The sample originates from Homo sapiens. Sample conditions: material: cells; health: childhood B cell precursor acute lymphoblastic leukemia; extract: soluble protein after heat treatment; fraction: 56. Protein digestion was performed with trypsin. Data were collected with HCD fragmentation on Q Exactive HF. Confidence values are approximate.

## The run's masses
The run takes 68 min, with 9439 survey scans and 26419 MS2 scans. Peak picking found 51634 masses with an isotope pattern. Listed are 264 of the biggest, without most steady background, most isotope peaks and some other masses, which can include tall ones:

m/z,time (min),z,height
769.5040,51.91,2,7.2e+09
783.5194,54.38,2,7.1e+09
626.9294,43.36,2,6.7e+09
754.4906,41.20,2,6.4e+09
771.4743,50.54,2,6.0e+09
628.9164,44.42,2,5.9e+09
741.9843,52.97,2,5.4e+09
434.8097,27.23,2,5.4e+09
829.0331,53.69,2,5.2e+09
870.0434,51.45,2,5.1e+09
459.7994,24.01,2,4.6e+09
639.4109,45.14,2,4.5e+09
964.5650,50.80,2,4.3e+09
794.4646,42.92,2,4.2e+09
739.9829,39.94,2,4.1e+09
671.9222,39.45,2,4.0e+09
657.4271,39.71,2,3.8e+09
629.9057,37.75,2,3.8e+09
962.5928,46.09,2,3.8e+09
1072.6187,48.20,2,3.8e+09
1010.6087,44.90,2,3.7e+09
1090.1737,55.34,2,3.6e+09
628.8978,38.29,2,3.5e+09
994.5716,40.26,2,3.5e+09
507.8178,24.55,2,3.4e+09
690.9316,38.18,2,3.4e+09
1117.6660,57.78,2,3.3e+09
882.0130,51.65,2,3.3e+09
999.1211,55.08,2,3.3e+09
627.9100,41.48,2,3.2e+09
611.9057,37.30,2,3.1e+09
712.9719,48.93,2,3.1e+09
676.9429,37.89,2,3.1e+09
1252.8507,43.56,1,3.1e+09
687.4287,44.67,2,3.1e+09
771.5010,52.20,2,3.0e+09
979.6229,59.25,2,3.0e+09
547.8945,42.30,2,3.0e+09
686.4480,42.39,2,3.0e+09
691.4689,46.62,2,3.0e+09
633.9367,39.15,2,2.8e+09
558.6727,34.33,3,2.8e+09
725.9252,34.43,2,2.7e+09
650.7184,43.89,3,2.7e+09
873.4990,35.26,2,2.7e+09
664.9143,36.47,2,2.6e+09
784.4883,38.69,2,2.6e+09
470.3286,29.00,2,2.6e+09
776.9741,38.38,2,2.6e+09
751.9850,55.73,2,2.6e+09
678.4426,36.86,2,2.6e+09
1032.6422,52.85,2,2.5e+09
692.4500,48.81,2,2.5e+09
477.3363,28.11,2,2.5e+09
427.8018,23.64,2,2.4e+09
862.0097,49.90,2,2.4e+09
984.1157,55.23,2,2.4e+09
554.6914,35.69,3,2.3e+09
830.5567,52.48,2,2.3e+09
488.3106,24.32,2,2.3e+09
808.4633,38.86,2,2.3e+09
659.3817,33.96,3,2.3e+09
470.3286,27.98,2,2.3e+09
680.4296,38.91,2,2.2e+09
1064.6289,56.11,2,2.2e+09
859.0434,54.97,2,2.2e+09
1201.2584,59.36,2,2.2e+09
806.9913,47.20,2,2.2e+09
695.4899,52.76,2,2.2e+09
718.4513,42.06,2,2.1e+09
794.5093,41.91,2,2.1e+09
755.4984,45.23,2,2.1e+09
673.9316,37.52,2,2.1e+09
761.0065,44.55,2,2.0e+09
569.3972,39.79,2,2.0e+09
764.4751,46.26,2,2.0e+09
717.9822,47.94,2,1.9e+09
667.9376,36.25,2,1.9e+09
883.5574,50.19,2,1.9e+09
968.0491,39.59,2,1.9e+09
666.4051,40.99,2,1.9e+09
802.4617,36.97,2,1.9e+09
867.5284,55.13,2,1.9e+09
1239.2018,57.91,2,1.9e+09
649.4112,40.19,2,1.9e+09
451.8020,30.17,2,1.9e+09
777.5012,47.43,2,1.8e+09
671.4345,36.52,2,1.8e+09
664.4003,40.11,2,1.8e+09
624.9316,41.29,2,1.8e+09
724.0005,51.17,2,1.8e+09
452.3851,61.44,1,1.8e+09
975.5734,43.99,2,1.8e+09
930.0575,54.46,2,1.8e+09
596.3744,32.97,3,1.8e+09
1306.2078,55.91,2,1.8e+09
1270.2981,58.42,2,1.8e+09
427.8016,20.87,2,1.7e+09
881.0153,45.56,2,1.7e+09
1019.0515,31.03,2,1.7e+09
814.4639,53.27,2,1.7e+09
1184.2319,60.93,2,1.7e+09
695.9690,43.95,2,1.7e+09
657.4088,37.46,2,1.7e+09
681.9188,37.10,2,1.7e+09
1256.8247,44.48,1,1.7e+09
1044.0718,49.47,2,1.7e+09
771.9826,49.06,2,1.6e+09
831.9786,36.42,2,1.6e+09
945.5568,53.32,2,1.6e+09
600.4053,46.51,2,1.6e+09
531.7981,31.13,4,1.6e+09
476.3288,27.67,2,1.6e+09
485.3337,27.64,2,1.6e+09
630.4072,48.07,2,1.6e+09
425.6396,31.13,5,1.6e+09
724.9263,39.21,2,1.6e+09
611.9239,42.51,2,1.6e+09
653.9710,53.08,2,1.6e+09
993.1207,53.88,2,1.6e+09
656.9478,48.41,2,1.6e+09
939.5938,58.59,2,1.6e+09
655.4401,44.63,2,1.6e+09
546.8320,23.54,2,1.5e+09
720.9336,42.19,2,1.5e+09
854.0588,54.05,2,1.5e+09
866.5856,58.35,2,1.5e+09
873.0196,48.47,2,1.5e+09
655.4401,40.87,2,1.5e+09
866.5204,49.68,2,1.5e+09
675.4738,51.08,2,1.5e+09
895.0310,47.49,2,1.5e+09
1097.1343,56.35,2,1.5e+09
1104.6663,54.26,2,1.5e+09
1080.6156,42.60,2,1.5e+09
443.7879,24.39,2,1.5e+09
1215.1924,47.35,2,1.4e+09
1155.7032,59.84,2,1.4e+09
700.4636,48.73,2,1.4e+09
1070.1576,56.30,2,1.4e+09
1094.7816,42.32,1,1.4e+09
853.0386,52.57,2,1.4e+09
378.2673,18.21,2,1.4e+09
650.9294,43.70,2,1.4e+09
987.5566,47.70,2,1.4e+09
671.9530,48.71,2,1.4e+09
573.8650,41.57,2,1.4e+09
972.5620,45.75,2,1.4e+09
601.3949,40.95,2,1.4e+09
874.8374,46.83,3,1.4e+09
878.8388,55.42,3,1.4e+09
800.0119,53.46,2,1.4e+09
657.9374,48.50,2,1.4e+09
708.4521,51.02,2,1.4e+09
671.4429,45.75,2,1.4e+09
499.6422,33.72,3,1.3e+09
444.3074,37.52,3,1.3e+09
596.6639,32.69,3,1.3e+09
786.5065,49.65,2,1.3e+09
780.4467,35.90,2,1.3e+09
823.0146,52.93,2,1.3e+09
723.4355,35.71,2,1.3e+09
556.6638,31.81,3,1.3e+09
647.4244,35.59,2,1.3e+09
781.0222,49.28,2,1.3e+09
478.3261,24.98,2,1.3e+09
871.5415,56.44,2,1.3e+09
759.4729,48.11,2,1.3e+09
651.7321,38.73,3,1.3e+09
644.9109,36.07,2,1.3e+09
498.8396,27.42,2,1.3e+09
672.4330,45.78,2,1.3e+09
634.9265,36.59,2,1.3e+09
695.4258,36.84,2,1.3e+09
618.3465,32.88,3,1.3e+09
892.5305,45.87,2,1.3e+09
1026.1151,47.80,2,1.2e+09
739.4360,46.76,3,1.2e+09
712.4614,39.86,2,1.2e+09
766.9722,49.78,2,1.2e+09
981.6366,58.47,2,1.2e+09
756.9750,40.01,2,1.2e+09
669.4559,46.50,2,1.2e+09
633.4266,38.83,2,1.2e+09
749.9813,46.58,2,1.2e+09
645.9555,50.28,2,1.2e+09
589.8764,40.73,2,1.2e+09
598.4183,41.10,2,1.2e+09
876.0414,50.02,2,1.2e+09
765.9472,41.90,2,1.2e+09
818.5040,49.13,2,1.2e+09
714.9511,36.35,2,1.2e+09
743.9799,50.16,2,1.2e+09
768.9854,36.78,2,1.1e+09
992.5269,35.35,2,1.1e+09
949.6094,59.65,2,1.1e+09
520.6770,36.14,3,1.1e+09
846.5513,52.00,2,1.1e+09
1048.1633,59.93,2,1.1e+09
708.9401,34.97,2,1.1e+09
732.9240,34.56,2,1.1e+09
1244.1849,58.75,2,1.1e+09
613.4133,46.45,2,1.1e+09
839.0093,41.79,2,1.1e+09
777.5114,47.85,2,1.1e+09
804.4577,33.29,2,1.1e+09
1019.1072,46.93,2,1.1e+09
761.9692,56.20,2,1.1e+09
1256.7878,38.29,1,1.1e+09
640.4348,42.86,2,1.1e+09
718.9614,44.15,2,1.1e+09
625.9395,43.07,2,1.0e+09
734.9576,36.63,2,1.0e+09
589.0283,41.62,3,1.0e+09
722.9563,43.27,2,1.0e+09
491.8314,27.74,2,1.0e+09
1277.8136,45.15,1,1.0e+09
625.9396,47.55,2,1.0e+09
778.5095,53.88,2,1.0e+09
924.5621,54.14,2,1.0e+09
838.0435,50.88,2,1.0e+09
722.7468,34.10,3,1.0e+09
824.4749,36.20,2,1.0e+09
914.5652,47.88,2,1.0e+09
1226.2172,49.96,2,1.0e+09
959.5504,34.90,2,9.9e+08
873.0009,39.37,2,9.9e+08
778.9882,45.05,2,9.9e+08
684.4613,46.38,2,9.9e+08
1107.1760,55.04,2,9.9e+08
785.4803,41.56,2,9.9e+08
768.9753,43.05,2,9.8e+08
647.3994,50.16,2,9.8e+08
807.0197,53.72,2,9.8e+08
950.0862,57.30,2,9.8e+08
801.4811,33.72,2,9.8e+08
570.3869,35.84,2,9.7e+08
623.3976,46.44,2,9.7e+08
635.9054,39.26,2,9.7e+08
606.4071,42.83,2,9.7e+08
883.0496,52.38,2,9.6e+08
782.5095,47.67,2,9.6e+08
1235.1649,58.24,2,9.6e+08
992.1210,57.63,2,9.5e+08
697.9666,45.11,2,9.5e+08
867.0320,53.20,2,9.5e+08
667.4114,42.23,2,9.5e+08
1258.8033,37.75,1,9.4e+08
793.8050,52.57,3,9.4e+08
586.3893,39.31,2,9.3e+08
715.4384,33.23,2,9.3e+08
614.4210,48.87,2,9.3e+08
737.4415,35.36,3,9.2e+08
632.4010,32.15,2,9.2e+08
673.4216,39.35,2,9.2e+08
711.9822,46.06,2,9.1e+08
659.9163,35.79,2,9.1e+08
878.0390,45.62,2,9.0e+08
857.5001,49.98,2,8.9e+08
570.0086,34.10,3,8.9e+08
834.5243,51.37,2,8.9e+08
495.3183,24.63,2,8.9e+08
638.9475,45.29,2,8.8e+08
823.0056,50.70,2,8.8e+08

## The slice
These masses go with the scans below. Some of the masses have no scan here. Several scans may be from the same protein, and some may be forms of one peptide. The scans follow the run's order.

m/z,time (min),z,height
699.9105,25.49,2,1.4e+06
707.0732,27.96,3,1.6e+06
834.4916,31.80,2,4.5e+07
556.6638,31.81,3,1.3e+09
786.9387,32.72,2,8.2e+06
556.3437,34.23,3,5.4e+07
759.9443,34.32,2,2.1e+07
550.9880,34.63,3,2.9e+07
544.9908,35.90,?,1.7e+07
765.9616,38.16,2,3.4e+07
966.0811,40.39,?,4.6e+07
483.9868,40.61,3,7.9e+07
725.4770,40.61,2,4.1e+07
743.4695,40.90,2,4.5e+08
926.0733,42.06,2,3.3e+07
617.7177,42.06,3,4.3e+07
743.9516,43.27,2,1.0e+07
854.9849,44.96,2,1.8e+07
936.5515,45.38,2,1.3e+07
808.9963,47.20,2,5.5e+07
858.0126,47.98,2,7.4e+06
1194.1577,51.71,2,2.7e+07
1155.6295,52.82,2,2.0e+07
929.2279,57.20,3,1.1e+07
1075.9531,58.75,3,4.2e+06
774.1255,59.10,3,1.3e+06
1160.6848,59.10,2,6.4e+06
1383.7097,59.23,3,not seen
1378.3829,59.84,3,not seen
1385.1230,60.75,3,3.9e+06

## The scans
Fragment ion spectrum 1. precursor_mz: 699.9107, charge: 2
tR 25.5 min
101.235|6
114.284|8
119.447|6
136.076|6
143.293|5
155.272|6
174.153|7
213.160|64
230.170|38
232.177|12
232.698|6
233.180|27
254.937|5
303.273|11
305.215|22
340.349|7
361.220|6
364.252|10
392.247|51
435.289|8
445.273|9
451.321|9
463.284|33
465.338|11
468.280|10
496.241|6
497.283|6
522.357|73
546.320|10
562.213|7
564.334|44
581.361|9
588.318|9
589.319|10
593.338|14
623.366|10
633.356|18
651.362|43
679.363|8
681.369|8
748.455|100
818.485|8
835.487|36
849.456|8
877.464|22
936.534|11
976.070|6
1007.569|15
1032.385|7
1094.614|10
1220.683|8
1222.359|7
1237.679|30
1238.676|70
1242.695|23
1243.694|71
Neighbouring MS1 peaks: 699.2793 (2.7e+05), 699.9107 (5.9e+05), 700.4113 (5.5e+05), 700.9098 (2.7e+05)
Call: no peptide assigned

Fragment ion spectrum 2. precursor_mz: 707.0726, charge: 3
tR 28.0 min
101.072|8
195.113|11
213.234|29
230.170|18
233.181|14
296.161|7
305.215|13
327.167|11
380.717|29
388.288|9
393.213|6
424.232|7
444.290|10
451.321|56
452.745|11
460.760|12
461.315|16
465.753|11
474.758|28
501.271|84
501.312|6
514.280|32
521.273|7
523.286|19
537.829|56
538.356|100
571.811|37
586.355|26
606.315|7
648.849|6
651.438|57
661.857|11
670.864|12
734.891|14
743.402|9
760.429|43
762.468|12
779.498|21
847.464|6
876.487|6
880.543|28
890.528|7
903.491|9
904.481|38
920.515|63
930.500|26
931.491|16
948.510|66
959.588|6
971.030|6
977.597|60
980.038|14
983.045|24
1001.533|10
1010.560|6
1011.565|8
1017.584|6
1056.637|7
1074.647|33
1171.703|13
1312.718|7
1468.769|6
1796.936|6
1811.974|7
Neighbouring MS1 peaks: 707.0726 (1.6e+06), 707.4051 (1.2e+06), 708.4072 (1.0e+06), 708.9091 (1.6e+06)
Call: [+304.2071]-RPSN[+0.9840]STPPPTQLSK[+304.2071]
Est. probability: 95%
Assignments:
451.321 y1
538.356 y2
651.438 y3
779.498 y4
880.543 y5
977.597 y6
1074.647 y7
537.829 y7^2+
1171.703 y8
586.355 y8^2+
461.315 b1
760.429 b4
380.717 b4^2+
847.464 b5
424.232 b5^2+
948.510 b6
474.758 b6^2+
523.286 b7^2+
571.811 b8^2+
670.864 b10^2+
1468.769 b11
734.891 b11^2+
762.468 y4-NH3
959.588 y6-H2O
1056.637 y7-H2O
743.402 b4-NH3
930.500 b6-H2O
931.491 b6-NH3
465.753 b6-H2O^2+
514.280 b7-H2O^2+
661.857 b10-H2O^2+
920.515 a6
195.113 int. PP
296.161 int. TPP
327.167 int. PTQ
393.213 int. TPPP
521.273 int. PPPTQ
101.072 imm Q
305.215 intact tag

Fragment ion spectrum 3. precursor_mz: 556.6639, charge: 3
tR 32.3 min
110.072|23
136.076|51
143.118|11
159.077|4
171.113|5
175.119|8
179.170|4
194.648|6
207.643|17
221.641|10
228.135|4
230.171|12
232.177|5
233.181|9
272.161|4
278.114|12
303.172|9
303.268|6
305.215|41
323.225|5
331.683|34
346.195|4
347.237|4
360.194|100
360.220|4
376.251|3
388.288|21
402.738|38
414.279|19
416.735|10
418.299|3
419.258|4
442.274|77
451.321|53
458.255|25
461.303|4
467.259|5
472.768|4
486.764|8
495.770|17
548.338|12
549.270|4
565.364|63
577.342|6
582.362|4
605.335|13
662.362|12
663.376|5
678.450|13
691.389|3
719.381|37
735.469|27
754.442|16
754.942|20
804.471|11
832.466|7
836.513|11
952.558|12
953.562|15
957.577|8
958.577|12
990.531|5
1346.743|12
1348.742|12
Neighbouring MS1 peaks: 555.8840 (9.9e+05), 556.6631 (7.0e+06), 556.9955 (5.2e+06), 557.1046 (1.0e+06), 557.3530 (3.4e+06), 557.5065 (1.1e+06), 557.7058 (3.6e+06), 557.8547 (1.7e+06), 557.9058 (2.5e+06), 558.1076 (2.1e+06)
Call: [+304.2071]-HYGGLTGLNK[+304.2071]
Est. probability: 99%
Assignments:
451.321 y1
565.364 y2
678.450 y3
735.469 y4
836.513 y5
442.274 b1
221.641 b1^2+
605.335 b2
303.172 b2^2+
662.362 b3
331.683 b3^2+
719.381 b4
360.194 b4^2+
832.466 b5
416.735 b5^2+
467.259 b6^2+
990.531 b7
495.770 b7^2+
548.338 y2-NH3
458.255 b6-H2O^2+
486.764 b7-H2O^2+
414.279 a1
577.342 a2
691.389 a4
804.471 a5
143.118 int. GL-CO
159.077 int. TG
171.113 int. GL
228.135 int. LN
272.161 int. GLT
278.114 int. YGG
110.072 imm H
136.076 imm Y
305.215 intact tag

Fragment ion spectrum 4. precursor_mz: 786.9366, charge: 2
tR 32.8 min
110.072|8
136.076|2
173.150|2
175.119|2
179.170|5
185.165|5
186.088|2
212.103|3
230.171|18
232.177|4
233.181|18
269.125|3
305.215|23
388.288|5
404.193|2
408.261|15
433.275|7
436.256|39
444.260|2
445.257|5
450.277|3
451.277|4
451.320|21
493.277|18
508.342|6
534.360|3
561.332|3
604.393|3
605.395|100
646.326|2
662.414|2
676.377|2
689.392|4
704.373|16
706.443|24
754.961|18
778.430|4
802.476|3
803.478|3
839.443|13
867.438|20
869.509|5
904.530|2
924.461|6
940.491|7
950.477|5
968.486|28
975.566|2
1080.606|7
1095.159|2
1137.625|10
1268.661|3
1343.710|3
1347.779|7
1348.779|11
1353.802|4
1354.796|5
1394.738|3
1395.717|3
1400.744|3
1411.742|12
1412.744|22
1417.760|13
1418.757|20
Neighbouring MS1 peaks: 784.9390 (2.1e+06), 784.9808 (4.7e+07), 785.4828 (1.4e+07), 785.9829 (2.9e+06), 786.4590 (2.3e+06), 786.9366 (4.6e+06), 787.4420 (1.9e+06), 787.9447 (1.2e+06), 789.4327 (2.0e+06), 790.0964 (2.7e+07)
Call: [+304.2071]-MGPNYTPGK[+304.2071]
Est. probability: 99%
Assignments:
451.320 y1
508.342 y2
605.395 y3
706.443 y4
869.509 y5
1080.606 y7
1137.625 y8
436.256 b1
493.277 b2
704.373 b4
867.438 b5
968.486 b6
950.477 b6-H2O
408.261 a1
676.377 a4
839.443 a5
940.491 a6
778.430 parent-NH3^2+
212.103 int. PN
269.125 int. GPN
136.076 imm Y
305.215 intact tag

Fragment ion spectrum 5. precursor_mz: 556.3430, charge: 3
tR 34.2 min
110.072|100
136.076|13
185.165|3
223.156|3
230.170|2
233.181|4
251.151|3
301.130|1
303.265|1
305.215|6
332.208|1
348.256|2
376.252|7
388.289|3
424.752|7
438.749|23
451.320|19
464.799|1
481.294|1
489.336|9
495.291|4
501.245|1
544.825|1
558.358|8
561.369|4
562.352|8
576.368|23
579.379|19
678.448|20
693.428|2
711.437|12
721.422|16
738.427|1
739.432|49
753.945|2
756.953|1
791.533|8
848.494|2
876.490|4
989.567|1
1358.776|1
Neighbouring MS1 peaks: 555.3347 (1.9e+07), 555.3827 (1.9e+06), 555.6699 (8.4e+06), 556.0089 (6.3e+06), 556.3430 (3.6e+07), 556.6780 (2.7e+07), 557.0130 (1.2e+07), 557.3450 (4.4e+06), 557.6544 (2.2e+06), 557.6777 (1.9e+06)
Call: [+304.2071]-AISYHLVQK[+304.2071]
Est. probability: 99%
Assignments:
451.320 y1
579.379 y2
678.448 y3
791.533 y4
464.799 y5^2+
376.252 b1
489.336 b2
576.368 b3
739.432 b4
876.490 b5
438.749 b5^2+
989.567 b6
495.291 b6^2+
544.825 b7^2+
561.369 y2-H2O
562.352 y2-NH3
558.358 b3-H2O
721.422 b4-H2O
348.256 a1
711.437 a4
848.494 a5
223.156 int. HL-CO
251.151 int. HL
301.130 int. YH
501.245 int. ISYH
110.072 imm H
136.076 imm Y
305.215 intact tag

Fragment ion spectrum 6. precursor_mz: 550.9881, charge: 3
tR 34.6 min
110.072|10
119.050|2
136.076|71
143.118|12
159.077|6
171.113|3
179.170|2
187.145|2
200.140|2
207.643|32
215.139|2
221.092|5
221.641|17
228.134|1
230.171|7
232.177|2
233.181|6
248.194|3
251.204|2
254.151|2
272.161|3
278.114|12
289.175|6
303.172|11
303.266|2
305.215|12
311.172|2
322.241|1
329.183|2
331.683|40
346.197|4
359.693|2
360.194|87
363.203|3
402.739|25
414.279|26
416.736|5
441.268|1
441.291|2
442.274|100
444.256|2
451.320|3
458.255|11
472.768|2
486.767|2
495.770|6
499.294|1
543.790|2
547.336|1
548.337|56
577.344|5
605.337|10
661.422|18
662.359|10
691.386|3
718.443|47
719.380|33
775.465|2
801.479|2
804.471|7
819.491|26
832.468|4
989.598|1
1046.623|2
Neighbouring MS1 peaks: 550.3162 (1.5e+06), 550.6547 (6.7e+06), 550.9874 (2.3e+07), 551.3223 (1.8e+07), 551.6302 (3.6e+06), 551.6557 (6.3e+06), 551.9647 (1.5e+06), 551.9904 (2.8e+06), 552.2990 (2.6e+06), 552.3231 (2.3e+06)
Relative to scan 3, the neutral mass is about 17.03 Da lighter. Recurring here: that scan's b3, b3^2+, b4, b4^2+, b5, b5^2+, b7^2+ and y1. Shifted by that mass: that scan's y2 to 548.337, y3 to 661.422, y4 to 718.443, y5 to 819.491.
Call: [+304.2071]-HYGGLTGLN[-17.0265]K[+304.2071]
Est. probability: 75%
Alternative assignments: anything else (25%)
Assignments:
451.320 y1
548.337 y2
661.422 y3
718.443 y4
819.491 y5
989.598 y7
1046.623 y8
442.274 b1
221.641 b1^2+
605.337 b2
303.172 b2^2+
662.359 b3
331.683 b3^2+
719.380 b4
360.194 b4^2+
832.468 b5
416.736 b5^2+
495.770 b7^2+
801.479 y5-H2O
458.255 b6-H2O^2+
486.767 b7-H2O^2+
414.279 a1
577.344 a2
691.386 a4
804.471 a5
143.118 int. GL-CO
159.077 int. TG
171.113 int. GL
187.145 int. LT-CO
215.139 int. LT
221.092 int. YG
228.134 int. GGL
254.151 int. GLT-H2O
272.161 int. GLT
278.114 int. YGG
329.183 int. GGLT
110.072 imm H
136.076 imm Y
305.215 intact tag

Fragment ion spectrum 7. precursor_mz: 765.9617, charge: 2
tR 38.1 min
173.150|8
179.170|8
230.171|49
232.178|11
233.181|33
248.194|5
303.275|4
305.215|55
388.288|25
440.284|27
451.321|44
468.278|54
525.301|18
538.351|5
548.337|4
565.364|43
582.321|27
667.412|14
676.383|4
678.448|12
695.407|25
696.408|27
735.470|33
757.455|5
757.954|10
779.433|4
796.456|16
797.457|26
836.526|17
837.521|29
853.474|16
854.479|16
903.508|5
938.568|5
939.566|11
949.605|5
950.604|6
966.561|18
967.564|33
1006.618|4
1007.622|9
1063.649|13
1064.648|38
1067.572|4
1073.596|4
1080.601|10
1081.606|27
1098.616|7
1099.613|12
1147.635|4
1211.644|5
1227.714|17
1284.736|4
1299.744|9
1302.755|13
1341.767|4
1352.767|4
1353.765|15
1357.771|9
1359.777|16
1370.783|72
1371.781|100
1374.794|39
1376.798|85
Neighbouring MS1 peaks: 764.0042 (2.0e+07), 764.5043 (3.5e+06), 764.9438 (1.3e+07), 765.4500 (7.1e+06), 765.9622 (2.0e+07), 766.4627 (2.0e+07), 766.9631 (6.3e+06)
Relative to scan 3, this peptide measures about 137.06 Da lighter. Recurring here: scan 3's y1, y2, y3, y4 and y5. Moved by the same mass: that scan's b2 to 468.278 (b1 here), b3 to 525.301 (b2 here), b4 to 582.321 (b3 here), b5 to 695.407 (b4 here), b7 to 853.474 (b6 here).
Call: [+304.2071]-YGGLTGLNK[+304.2071]
Est. probability: 99%
Assignments:
451.321 y1
565.364 y2
678.448 y3
735.470 y4
836.526 y5
949.605 y6
1006.618 y7
1063.649 y8
468.278 b1
525.301 b2
582.321 b3
695.407 b4
796.456 b5
853.474 b6
966.561 b7
1080.601 b8
548.337 y2-NH3
440.284 a1
667.412 a4
938.568 a7
757.455 parent-NH3^2+
305.215 intact tag
854.479 b6 13C

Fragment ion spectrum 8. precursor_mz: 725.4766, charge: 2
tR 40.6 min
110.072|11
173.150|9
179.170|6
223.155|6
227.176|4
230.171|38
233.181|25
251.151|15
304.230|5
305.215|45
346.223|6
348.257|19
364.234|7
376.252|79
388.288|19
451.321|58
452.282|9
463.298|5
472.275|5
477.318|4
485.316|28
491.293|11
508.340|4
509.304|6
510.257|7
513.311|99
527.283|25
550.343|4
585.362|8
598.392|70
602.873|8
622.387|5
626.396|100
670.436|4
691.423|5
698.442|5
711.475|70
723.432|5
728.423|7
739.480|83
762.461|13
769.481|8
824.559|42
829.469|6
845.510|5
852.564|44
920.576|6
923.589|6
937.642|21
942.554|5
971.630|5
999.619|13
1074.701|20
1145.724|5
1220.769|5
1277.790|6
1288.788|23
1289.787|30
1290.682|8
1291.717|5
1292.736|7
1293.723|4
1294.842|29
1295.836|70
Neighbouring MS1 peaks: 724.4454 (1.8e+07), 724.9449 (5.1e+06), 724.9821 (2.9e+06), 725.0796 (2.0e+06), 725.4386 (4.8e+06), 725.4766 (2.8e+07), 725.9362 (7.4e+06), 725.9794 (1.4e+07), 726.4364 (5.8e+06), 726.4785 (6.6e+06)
Call: [+304.2071]-AHLILFK[+304.2071]
Est. probability: 95%
Assignments:
451.321 y1
598.392 y2
711.475 y3
824.559 y4
937.642 y5
1074.701 y6
376.252 b1
513.311 b2
626.396 b3
739.480 b4
852.564 b5
348.257 a1
485.316 a2
223.155 int. HL-CO
227.176 int. LI
251.151 int. HL
364.234 int. HLI
477.318 int. HLIL
110.072 imm H
305.215 intact tag

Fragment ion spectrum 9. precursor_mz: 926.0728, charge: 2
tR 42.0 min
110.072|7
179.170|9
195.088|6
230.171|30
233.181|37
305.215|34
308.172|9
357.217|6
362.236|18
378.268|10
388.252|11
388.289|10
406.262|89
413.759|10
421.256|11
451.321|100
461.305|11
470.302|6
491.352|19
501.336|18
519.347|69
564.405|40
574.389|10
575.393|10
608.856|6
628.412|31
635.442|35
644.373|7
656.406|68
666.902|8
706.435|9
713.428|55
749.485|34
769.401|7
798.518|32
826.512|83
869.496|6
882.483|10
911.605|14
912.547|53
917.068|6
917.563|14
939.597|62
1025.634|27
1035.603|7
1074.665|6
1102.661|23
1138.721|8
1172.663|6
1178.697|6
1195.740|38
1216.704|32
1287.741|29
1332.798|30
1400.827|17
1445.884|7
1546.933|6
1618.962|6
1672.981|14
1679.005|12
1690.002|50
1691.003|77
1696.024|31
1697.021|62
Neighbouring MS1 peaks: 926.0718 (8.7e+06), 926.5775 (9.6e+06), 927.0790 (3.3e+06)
Call: [+304.2071]-TIHGLIYNALK[+304.2071]
Est. probability: 99%
Assignments:
451.321 y1
564.405 y2
635.442 y3
749.485 y4
912.547 y5
1025.634 y6
1138.721 y7
1195.740 y8
1332.798 y9
666.902 y9^2+
1445.884 y10
406.262 b1
519.347 b2
656.406 b3
713.428 b4
826.512 b5
413.759 b5^2+
939.597 b6
470.302 b6^2+
1102.661 b7
1216.704 b8
608.856 b8^2+
1287.741 b9
644.373 b9^2+
1400.827 b10
501.336 b2-H2O
378.268 a1
491.352 a2
628.412 a3
798.518 a5
911.605 a6
1074.665 a7
917.068 parent-H2O^2+
917.563 parent-NH3^2+
195.088 int. HG
308.172 int. IHG
421.256 int. IHGL
110.072 imm H
305.215 intact tag

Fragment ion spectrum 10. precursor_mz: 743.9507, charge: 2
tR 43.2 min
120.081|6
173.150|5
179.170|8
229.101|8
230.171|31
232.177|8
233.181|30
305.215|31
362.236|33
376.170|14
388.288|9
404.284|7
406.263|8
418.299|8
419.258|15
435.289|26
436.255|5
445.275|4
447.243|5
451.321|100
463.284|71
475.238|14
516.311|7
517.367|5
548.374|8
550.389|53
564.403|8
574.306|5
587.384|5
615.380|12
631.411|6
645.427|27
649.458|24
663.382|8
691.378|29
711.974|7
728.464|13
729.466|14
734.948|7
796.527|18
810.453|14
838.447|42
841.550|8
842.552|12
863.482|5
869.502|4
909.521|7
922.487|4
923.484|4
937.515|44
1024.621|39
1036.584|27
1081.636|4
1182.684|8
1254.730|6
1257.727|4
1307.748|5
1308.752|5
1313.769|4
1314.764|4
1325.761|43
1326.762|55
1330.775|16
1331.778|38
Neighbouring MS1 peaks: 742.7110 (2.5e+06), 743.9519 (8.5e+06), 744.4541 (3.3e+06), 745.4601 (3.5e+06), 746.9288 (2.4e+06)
Call: [+304.2071]-GTPMFVVK[+304.2071]
Est. probability: 99%
Assignments:
451.321 y1
550.389 y2
649.458 y3
796.527 y4
1024.621 y6
362.236 b1
463.284 b2
691.378 b4
838.447 b5
937.515 b6
1036.584 b7
445.275 b2-H2O
435.289 a2
663.382 a4
810.453 a5
909.521 a6
734.948 parent-H2O^2+
229.101 int. PM
376.170 int. PMF
475.238 int. PMFV
574.306 int. PMFVV
120.081 imm F
305.215 intact tag

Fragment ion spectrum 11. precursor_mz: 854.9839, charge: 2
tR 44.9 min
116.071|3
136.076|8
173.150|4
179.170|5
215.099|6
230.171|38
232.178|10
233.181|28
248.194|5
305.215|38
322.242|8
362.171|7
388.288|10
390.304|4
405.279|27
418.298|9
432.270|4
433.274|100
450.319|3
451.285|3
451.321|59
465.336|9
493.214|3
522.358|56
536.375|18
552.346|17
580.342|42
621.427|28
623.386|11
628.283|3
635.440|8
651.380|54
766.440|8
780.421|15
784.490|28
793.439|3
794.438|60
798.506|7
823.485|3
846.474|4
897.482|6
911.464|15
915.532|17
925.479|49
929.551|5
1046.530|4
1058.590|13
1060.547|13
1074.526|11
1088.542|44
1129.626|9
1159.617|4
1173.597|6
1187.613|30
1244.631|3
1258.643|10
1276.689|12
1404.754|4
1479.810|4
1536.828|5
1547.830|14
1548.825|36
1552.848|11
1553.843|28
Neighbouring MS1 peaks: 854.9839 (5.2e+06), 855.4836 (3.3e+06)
Call: [+304.2071]-QFAE[+14.0157]MYVAK[+304.2071]
Est. probability: 90%
Assignments:
451.321 y1
522.358 y2
621.427 y3
784.490 y4
915.532 y5
1058.590 y6
1129.626 y7
1276.689 y8
433.274 b1
580.342 b2
651.380 b3
794.438 b4
925.479 b5
1088.542 b6
1187.613 b7
1258.643 b8
405.279 a1
552.346 a2
623.386 a3
766.440 a4
897.482 a5
1060.547 a6
1159.617 a7
846.474 parent-NH3^2+
362.171 int. FAE[+14.0157]
493.214 int. FAE[+14.0157]M
136.076 imm Y
305.215 intact tag

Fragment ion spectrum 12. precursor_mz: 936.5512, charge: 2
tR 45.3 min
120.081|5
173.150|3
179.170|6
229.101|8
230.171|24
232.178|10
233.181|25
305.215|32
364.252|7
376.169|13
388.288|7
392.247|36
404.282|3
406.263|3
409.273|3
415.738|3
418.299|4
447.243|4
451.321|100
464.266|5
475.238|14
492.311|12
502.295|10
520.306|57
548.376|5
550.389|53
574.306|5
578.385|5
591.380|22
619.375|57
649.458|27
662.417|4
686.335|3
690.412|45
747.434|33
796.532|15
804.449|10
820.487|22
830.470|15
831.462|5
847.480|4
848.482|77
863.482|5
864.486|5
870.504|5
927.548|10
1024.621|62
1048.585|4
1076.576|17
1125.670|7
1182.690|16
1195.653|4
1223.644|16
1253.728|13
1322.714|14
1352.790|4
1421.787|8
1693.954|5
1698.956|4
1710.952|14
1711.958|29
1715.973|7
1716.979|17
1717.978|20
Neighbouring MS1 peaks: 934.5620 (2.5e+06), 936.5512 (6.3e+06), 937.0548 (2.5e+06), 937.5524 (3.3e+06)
Compared with scan 10, this peptide measures about 385.20 Da heavier. Recurring here: that scan's y1, y2, y3, y4 and y6. Moved by the same mass: that scan's b1 to 747.434 (b5 here), b2 to 848.482 (b6 here), b4 to 1076.576 (b8 here), b5 to 1223.644 (b9 here), b6 to 1322.714 (b10 here).
Call: [+304.2071]-SQVAGTPMFVVK[+304.2071]
Est. probability: 99%
Assignments:
451.321 y1
550.389 y2
649.458 y3
796.532 y4
1024.621 y6
1125.670 y7
1182.690 y8
1253.728 y9
1352.790 y10
392.247 b1
520.306 b2
619.375 b3
690.412 b4
747.434 b5
848.482 b6
1076.576 b8
1223.644 b9
1322.714 b10
1421.787 b11
502.295 b2-H2O
830.470 b6-H2O
831.462 b6-NH3
364.252 a1
492.311 a2
591.380 a3
662.417 a4
820.487 a6
1048.585 a8
1195.653 a9
229.101 int. PM
376.169 int. PMF
475.238 int. PMFV
574.306 int. PMFVV
120.081 imm F
305.215 intact tag

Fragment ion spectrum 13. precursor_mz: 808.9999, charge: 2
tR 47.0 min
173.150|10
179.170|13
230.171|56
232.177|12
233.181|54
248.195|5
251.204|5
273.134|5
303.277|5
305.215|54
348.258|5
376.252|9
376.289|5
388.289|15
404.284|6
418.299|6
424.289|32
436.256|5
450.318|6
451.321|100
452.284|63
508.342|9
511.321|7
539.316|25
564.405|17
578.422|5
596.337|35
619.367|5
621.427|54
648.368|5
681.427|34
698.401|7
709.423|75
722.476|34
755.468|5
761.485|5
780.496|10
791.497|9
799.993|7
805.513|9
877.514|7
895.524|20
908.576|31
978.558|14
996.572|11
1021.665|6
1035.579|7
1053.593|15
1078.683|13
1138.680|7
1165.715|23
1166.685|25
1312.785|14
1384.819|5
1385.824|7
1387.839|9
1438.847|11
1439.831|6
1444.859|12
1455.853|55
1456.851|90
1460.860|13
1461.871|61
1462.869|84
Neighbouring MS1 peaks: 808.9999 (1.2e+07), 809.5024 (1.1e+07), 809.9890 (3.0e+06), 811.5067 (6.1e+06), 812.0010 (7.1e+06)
Call: [+304.2071]-FSGLVSTGLK[+304.2071]
Est. probability: 99%
Assignments:
451.321 y1
564.405 y2
621.427 y3
722.476 y4
908.576 y6
1021.665 y7
1078.683 y8
1165.715 y9
452.284 b1
539.316 b2
596.337 b3
709.423 b4
895.524 b6
996.572 b7
1053.593 b8
1166.685 b9
791.497 y5-H2O
877.514 b6-H2O
978.558 b7-H2O
1035.579 b8-H2O
424.289 a1
511.321 a2
681.427 a4
1138.680 a9
799.993 parent-H2O^2+
305.215 intact tag

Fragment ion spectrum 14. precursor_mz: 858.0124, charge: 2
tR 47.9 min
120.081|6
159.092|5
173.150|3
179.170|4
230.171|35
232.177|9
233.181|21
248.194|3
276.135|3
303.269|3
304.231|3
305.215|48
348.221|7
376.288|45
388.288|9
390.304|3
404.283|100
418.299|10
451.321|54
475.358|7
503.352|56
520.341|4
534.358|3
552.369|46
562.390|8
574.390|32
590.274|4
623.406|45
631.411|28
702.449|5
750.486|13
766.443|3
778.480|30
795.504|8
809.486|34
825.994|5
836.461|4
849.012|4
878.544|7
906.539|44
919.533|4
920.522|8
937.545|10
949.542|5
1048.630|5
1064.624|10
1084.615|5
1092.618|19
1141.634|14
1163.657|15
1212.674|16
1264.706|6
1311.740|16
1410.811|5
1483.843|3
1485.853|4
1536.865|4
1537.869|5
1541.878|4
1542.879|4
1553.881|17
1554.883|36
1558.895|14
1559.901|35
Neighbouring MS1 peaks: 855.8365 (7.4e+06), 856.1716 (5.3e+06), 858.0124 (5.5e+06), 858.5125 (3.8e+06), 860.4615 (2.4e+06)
Call: [+304.2071]-VVAGFQWATK[+304.2071]
Est. probability: 99%
Assignments:
451.321 y1
552.369 y2
623.406 y3
809.486 y4
937.545 y5
1084.615 y6
1141.634 y7
1212.674 y8
1311.740 y9
404.283 b1
503.352 b2
574.390 b3
631.411 b4
778.480 b5
906.539 b6
1092.618 b7
1163.657 b8
1264.706 b9
534.358 y2-H2O
919.533 y5-H2O
920.522 y5-NH3
376.288 a1
475.358 a2
750.486 a5
878.544 a6
1064.624 a7
849.012 parent-H2O^2+
276.135 int. FQ
120.081 imm F
159.092 imm W
305.215 intact tag

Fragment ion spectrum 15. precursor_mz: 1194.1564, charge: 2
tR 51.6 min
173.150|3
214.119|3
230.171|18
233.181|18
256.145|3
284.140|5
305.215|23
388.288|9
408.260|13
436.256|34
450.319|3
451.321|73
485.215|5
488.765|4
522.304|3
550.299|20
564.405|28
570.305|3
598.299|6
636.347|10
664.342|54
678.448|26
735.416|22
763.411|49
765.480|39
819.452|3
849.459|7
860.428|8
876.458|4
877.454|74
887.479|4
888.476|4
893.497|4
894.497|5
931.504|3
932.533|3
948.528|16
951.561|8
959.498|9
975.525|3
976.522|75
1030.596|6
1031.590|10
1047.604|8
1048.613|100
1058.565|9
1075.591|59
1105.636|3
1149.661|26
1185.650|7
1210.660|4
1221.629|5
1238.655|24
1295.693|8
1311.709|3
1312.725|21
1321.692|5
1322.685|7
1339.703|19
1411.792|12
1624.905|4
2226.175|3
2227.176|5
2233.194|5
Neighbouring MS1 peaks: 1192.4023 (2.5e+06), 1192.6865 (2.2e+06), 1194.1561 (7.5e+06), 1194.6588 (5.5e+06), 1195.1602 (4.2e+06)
Call: [+304.2071]-MNNVNVVYTPWSNLK[+304.2071]
Est. probability: 99%
Assignments:
451.321 y1
564.405 y2
678.448 y3
765.480 y4
951.561 y5
1048.613 y6
1149.661 y7
1312.725 y8
1411.792 y9
1624.905 y11
436.256 b1
550.299 b2
664.342 b3
763.411 b4
877.454 b5
976.522 b6
1075.591 b7
1238.655 b8
1339.703 b9
1030.596 y6-H2O
1031.590 y6-NH3
1295.693 y8-NH3
860.428 b5-NH3
959.498 b6-NH3
1058.565 b7-NH3
1221.629 b8-NH3
1321.692 b9-H2O
1322.685 b9-NH3
408.260 a1
522.304 a2
636.347 a3
735.416 a4
849.459 a5
948.528 a6
1210.660 a8
1311.709 a9
1185.650 parent-NH3^2+
214.119 int. NV
256.145 int. PW-CO
284.140 int. PW
485.215 int. PWSN
598.299 int. PWSNL
305.215 intact tag

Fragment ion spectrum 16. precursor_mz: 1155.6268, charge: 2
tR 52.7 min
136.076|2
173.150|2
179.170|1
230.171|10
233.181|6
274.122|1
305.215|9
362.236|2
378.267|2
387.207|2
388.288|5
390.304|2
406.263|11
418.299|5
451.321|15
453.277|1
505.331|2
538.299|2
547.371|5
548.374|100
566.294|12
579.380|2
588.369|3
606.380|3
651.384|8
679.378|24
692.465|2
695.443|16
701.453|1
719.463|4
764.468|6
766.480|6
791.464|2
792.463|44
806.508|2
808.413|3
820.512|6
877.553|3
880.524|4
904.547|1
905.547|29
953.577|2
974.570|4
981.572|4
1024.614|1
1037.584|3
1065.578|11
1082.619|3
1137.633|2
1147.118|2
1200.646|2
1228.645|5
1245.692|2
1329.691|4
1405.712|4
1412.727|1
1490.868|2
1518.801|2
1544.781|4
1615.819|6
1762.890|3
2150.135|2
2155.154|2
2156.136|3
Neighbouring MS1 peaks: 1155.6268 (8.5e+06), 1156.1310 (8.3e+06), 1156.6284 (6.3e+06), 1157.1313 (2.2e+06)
Call: [+304.2071]-TC[+57.0215]LLIC[+57.0215]YTTNAFPK[+304.2071]
Est. probability: 99%
Assignments:
451.321 y1
548.374 y2
695.443 y3
766.480 y4
880.524 y5
981.572 y6
1082.619 y7
1245.692 y8
1405.712 y9
1518.801 y10
406.263 b1
566.294 b2
679.378 b3
792.463 b4
905.547 b5
1065.578 b6
1228.645 b7
1329.691 b8
1544.781 b10
1615.819 b11
1762.890 b12
1412.727 b9-H2O
378.267 a1
538.299 a2
651.384 a3
764.468 a4
877.553 a5
1037.584 a6
1200.646 a7
1147.118 parent-NH3^2+
274.122 int. C[+57.0215]L
387.207 int. C[+57.0215]LL
136.076 imm Y
305.215 intact tag

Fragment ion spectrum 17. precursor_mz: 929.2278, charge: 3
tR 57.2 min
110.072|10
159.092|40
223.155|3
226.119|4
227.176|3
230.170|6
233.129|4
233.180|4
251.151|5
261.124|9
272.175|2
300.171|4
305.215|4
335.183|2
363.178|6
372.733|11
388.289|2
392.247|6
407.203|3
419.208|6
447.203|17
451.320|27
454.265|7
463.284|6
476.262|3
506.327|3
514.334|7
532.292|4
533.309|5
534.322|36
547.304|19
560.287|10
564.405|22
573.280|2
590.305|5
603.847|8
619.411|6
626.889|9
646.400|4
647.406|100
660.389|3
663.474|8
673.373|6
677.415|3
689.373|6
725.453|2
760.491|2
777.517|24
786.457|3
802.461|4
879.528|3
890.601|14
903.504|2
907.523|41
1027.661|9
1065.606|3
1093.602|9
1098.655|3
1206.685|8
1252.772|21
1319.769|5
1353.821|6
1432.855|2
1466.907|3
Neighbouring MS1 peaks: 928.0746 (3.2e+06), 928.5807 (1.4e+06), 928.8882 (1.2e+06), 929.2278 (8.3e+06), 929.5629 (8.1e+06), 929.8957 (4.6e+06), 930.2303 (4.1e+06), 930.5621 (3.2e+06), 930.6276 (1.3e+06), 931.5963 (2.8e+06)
Call: [+304.2071]-SAAIPYWLLLTPQHLNVIK[+304.2071]
Est. probability: 99%
Assignments:
451.320 y1
564.405 y2
663.474 y3
777.517 y4
890.601 y5
1027.661 y6
514.334 y6^2+
1252.772 y8
626.889 y8^2+
1353.821 y9
677.415 y9^2+
1466.907 y10
392.247 b1
463.284 b2
534.322 b3
647.406 b4
907.523 b6
1093.602 b7
1206.685 b8
1319.769 b9
1432.855 b10
760.491 y4-NH3
506.327 a3
619.411 a4
879.528 a6
1065.606 a7
223.155 int. HL-CO
226.119 int. PQ
227.176 int. LL
233.129 int. PY-CO
251.151 int. HL
261.124 int. PY
272.175 int. WL-CO
300.171 int. WL
363.178 int. PQH
447.203 int. PYW
476.262 int. PQHL
560.287 int. IPYW
590.305 int. PQHLN
673.373 int. PYWLL
689.373 int. PQHLNV
786.457 int. PYWLLL
110.072 imm H
159.092 imm W
305.215 intact tag

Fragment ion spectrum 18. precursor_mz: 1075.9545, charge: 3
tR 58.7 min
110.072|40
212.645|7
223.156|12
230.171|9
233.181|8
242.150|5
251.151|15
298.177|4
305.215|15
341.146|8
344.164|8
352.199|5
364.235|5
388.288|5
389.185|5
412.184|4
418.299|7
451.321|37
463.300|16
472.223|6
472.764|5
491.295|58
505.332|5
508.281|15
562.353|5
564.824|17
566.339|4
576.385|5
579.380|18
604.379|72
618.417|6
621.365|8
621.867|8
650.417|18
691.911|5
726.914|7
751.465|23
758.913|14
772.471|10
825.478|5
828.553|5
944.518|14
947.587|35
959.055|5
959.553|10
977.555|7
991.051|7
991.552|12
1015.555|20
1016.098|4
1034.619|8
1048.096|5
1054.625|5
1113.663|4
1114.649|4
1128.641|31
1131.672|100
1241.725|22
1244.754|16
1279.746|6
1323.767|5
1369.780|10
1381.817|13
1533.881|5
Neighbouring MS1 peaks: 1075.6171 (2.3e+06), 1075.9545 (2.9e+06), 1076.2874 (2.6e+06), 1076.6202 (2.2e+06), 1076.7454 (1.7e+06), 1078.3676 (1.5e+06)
Call: [+304.2071]-WLPAGDALLQM[+15.9949]ITIHLPSPVTAQK[+304.2071] as its M+1 isotope
Est. probability: 90%
Assignments:
451.321 y1
579.380 y2
650.417 y3
751.465 y4
947.587 y6
1034.619 y7
1131.672 y8
566.339 y8^2+
1244.754 y9
1381.817 y10
491.295 b1
604.379 b2
772.471 b4
944.518 b6
1015.555 b7
1128.641 b8
1241.725 b9
1369.780 b10
991.051 b15^2+
562.353 y2-NH3
1113.663 y8-H2O
1114.649 y8-NH3
463.300 a1
576.385 a2
223.156 int. IH-CO
242.150 int. LQ
251.151 int. IH
298.177 int. LPS
341.146 int. PAGD
352.199 int. TIH
364.235 int. IHL
389.185 int. LQM[+15.9949]
412.184 int. PAGDA
110.072 imm H
305.215 intact tag
991.552 b15^2+ 13C

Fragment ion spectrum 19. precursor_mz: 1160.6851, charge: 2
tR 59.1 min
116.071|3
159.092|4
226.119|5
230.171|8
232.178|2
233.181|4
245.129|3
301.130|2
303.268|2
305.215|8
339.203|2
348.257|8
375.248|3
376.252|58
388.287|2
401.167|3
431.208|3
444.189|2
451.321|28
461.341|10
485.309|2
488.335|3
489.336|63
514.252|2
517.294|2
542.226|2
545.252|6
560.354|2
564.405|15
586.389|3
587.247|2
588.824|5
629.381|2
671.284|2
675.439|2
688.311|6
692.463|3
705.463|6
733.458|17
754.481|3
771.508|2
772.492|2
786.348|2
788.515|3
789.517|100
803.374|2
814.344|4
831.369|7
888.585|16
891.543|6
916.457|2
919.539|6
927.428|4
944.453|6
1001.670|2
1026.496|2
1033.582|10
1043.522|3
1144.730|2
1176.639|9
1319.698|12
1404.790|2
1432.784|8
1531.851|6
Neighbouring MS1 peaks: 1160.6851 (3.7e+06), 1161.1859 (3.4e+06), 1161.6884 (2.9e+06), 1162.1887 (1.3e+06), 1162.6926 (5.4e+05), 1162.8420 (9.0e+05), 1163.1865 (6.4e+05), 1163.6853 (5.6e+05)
Call: [+304.2071]-ALPFWNE[+14.0157]E[+14.0157]IVPQIK[+304.2071]
Est. probability: 90%
Assignments:
451.321 y1
564.405 y2
692.463 y3
789.517 y4
888.585 y5
1001.670 y6
1144.730 y7
376.252 b1
489.336 b2
586.389 b3
733.458 b4
919.539 b5
1033.582 b6
1176.639 b7
1319.698 b8
1432.784 b9
1531.851 b10
675.439 y3-NH3
771.508 y4-H2O
772.492 y4-NH3
348.257 a1
461.341 a2
705.463 a4
891.543 a5
1404.790 a9
226.119 int. PQ
245.129 int. PF
301.130 int. WN
339.203 int. PQI
401.167 int. NE[+14.0157]E[+14.0157]
431.208 int. PFW
444.189 int. WNE[+14.0157]
514.252 int. NE[+14.0157]E[+14.0157]I
545.252 int. PFWN
587.247 int. WNE[+14.0157]E[+14.0157]
688.311 int. PFWNE[+14.0157]
831.369 int. PFWNE[+14.0157]E[+14.0157]
159.092 imm W
305.215 intact tag

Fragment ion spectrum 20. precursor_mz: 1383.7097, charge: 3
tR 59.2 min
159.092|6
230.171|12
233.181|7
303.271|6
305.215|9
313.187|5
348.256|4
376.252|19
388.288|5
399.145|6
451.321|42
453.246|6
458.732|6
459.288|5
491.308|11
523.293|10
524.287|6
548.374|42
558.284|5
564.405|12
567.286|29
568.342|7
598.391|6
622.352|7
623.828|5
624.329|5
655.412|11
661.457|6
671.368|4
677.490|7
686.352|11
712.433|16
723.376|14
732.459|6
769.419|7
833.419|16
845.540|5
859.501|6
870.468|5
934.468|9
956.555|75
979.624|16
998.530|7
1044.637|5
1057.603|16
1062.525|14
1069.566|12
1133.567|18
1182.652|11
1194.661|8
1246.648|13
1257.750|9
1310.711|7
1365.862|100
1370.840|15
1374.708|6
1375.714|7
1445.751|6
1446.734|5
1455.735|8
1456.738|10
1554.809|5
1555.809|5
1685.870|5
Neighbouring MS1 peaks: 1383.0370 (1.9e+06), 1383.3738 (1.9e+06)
Call: [+304.2071]-AM[+15.9949]YFTQALQAGTVWVNTYNIVTC[+57.0215]HTPFGGFK[+304.2071] as its M+2 isotope
Est. probability: 75%
Alternative assignments: [+304.2071]-AM[+15.9949]YFTQALQAGTVWVN[+0.9840]TYNIVTC[+57.0215]HTPFGGFK[+304.2071] as its M+1 isotope (15%); [+304.2071]-AM[+15.9949]YFTQALQAGTVWVNTYN[+0.9840]IVTC[+57.0215]HTPFGGFK[+304.2071] as its M+1 isotope (10%)
Assignments (top candidate):
451.321 y1
598.391 y2
655.412 y3
712.433 y4
859.501 y5
956.555 y6
1057.603 y7
1194.661 y8
1455.735 y10
1554.809 y11
376.252 b1
523.293 b2
686.352 b3
833.419 b4
934.468 b5
1062.525 b6
1133.567 b7
1246.648 b8
1374.708 b9
1445.751 b10
459.288 b2-CH4SO
622.352 b3-CH4SO
769.419 b4-CH4SO
870.468 b5-CH4SO
998.530 b6-CH4SO
1069.566 b7-CH4SO
1182.652 b8-CH4SO
1310.711 b9-CH4SO
1685.870 b13-NH3
348.256 a1
313.187 int. QAL
399.145 int. TC[+57.0215]H
159.092 imm W
305.215 intact tag
1375.714 b9 13C
1456.738 y10 13C
1555.809 y11 13C

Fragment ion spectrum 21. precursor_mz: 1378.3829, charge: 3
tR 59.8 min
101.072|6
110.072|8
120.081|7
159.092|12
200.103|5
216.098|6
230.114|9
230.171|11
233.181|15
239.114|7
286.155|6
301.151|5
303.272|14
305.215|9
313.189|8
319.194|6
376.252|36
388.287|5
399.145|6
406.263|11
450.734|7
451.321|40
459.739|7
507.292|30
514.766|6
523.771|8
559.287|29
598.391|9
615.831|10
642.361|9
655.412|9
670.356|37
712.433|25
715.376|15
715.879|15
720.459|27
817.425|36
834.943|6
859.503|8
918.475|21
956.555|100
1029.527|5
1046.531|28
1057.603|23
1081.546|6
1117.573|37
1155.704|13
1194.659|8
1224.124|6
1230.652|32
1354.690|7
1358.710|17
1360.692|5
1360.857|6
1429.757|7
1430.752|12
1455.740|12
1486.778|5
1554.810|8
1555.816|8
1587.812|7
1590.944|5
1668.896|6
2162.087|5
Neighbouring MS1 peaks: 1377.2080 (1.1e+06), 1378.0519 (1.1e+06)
Call: [+304.2071]-AMYFTQALQAGTVWVNTYNIVTC[+57.0215]HTPFGGFK[+304.2071] as its M+2 isotope
Est. probability: 95%
Assignments:
451.321 y1
598.391 y2
655.412 y3
712.433 y4
859.503 y5
956.555 y6
1057.603 y7
1194.659 y8
1354.690 y9
1455.740 y10
1554.810 y11
376.252 b1
507.292 b2
670.356 b3
817.425 b4
918.475 b5
1046.531 b6
1117.573 b7
1230.652 b8
1358.710 b9
1429.757 b10
1486.778 b11
1587.812 b12
642.361 a3
200.103 int. QA
216.098 int. NT
230.114 int. TQ
239.114 int. HT
286.155 int. VW
301.151 int. TQA
313.189 int. QAL
399.145 int. TC[+57.0215]H
101.072 imm Q
110.072 imm H
120.081 imm F
159.092 imm W
305.215 intact tag
1430.752 b10 13C
1555.816 y11 13C

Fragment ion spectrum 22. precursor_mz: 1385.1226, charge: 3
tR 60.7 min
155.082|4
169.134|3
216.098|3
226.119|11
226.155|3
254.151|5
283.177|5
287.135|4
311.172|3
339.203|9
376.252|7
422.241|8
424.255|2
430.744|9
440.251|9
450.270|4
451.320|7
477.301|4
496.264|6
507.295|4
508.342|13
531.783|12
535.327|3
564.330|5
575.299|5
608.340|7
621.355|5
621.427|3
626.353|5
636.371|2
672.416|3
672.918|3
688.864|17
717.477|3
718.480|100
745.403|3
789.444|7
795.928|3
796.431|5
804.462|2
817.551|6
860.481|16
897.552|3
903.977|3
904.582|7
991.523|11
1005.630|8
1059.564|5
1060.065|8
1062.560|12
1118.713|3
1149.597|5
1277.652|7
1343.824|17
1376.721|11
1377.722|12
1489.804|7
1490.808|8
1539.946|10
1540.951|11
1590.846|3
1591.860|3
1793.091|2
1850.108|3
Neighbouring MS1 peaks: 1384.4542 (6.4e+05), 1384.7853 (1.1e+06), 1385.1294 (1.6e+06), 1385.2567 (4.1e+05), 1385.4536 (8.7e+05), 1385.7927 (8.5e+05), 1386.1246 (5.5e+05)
Call: [+304.2071]-ATSGPAAMASQVLTQSAQLALGPGVPVPQLTSVPLGK[+304.2071] as its M+2 isotope
Est. probability: 98%
Assignments:
451.320 y1
508.342 y2
621.427 y3
718.480 y4
817.551 y5
904.582 y6
1005.630 y7
1118.713 y8
1343.824 y10
672.416 y10^2+
1539.946 y12
1793.091 y15
1850.108 y16
376.252 b1
477.301 b2
564.330 b3
621.355 b4
789.444 b6
860.481 b7
991.523 b8
1062.560 b9
1149.597 b10
1277.652 b11
1376.721 b12
1489.804 b13
1590.846 b14
155.082 int. GP
216.098 int. SQ
226.119 int. PQ
254.151 int. PGV
287.135 int. ASQ
311.172 int. GPGV
339.203 int. PQL
422.241 int. PVPQ
440.251 int. PQLT
450.270 int. PGVPV
535.327 int. PVPQL
626.353 int. PQLTSV
636.371 int. PVPQLT
672.918 y10^2+ 13C
1377.722 b12 13C
1490.808 b13 13C
1540.951 y12 13C
1591.860 b14 13C

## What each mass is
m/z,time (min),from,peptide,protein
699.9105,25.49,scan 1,unknown,-
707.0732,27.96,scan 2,[+304.2071]-RPSN[+0.9840]STPPPTQLSK[+304.2071],PPP2R5D
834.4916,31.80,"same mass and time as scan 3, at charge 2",[+304.2071]-HYGGLTGLNK[+304.2071],PGAM1 (or a close relative)
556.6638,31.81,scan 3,[+304.2071]-HYGGLTGLNK[+304.2071],PGAM1 (or a close relative)
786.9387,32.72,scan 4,[+304.2071]-MGPNYTPGK[+304.2071],EEF2
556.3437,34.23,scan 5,[+304.2071]-AISYHLVQK[+304.2071],TBRG4
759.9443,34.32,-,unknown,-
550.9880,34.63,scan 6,[+304.2071]-HYGGLTGLN[-17.0265]K[+304.2071] (uncertain),"PGAM1 (or a close relative), if the peptide is right"
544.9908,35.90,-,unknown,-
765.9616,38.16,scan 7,[+304.2071]-YGGLTGLNK[+304.2071],PGAM1 (or a close relative)
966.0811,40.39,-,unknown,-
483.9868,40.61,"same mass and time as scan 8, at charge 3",[+304.2071]-AHLILFK[+304.2071],ARMT1 (or a close relative)
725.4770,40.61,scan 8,[+304.2071]-AHLILFK[+304.2071],ARMT1 (or a close relative)
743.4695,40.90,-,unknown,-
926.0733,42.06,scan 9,[+304.2071]-TIHGLIYNALK[+304.2071],PPP2R5D (or a close relative)
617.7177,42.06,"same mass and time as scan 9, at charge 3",[+304.2071]-TIHGLIYNALK[+304.2071],PPP2R5D (or a close relative)
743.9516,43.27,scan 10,[+304.2071]-GTPMFVVK[+304.2071],EEF2
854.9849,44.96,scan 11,[+304.2071]-QFAE[+14.0157]MYVAK[+304.2071],EEF2
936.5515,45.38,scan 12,[+304.2071]-SQVAGTPMFVVK[+304.2071],EEF2
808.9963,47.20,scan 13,[+304.2071]-FSGLVSTGLK[+304.2071],EEF2
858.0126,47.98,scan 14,[+304.2071]-VVAGFQWATK[+304.2071],EEF2
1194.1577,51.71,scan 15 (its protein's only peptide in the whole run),[+304.2071]-MNNVNVVYTPWSNLK[+304.2071],CCDC25 (rests on one peptide)
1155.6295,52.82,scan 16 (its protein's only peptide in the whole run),[+304.2071]-TC[+57.0215]LLIC[+57.0215]YTTNAFPK[+304.2071],RHOG (rests on one peptide)
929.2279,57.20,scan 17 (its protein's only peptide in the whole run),[+304.2071]-SAAIPYWLLLTPQHLNVIK[+304.2071],NISCH (rests on one peptide)
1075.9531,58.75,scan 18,[+304.2071]-WLPAGDALLQM[+15.9949]ITIHLPSPVTAQK[+304.2071] as its M+1 isotope,EEF2
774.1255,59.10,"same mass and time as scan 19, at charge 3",[+304.2071]-ALPFWNE[+14.0157]E[+14.0157]IVPQIK[+304.2071],PGAM1 (or a close relative)
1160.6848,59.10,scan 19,[+304.2071]-ALPFWNE[+14.0157]E[+14.0157]IVPQIK[+304.2071],PGAM1 (or a close relative)
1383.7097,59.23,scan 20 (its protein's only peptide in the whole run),[+304.2071]-AM[+15.9949]YFTQALQAGTVWVNTYNIVTC[+57.0215]HTPFGGFK[+304.2071] as its M+2 isotope (uncertain),ALDH1B1 (rests on one peptide)
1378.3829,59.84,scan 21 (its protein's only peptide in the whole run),[+304.2071]-AMYFTQALQAGTVWVNTYNIVTC[+57.0215]HTPFGGFK[+304.2071] as its M+2 isotope,ALDH1B1 (rests on one peptide)
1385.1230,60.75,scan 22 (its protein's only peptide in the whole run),[+304.2071]-ATSGPAAMASQVLTQSAQLALGPGVPVPQLTSVPLGK[+304.2071] as its M+2 isotope,GMEB2 (rests on one peptide)

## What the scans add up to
- Scans 2 and 9: 2 peptides of Serine/threonine-protein phosphatase 2A 56 kDa regulatory subunit delta isoform (PPP2R5D, Q14738). These scans cover residues 58-71 and 461-471 of its 602 residues. 1 of the peptides could also come from a close relative.
- Scans 3, 7 and 19: 3 peptides of Phosphoglycerate mutase 1 (PGAM1, P18669). These scans cover residues 91-100 and 163-176 of its 254 residues. Each could also come from a close relative. Scan 6 may belong here too.
- Scans 4, 10, 11, 12, 13, 14 and 18: 7 peptides of Elongation factor 2 (EEF2, P13639). These scans cover residues 227-235, 343-366, 417-426, 430-438, 679-688 and 774-785 of its 858 residues.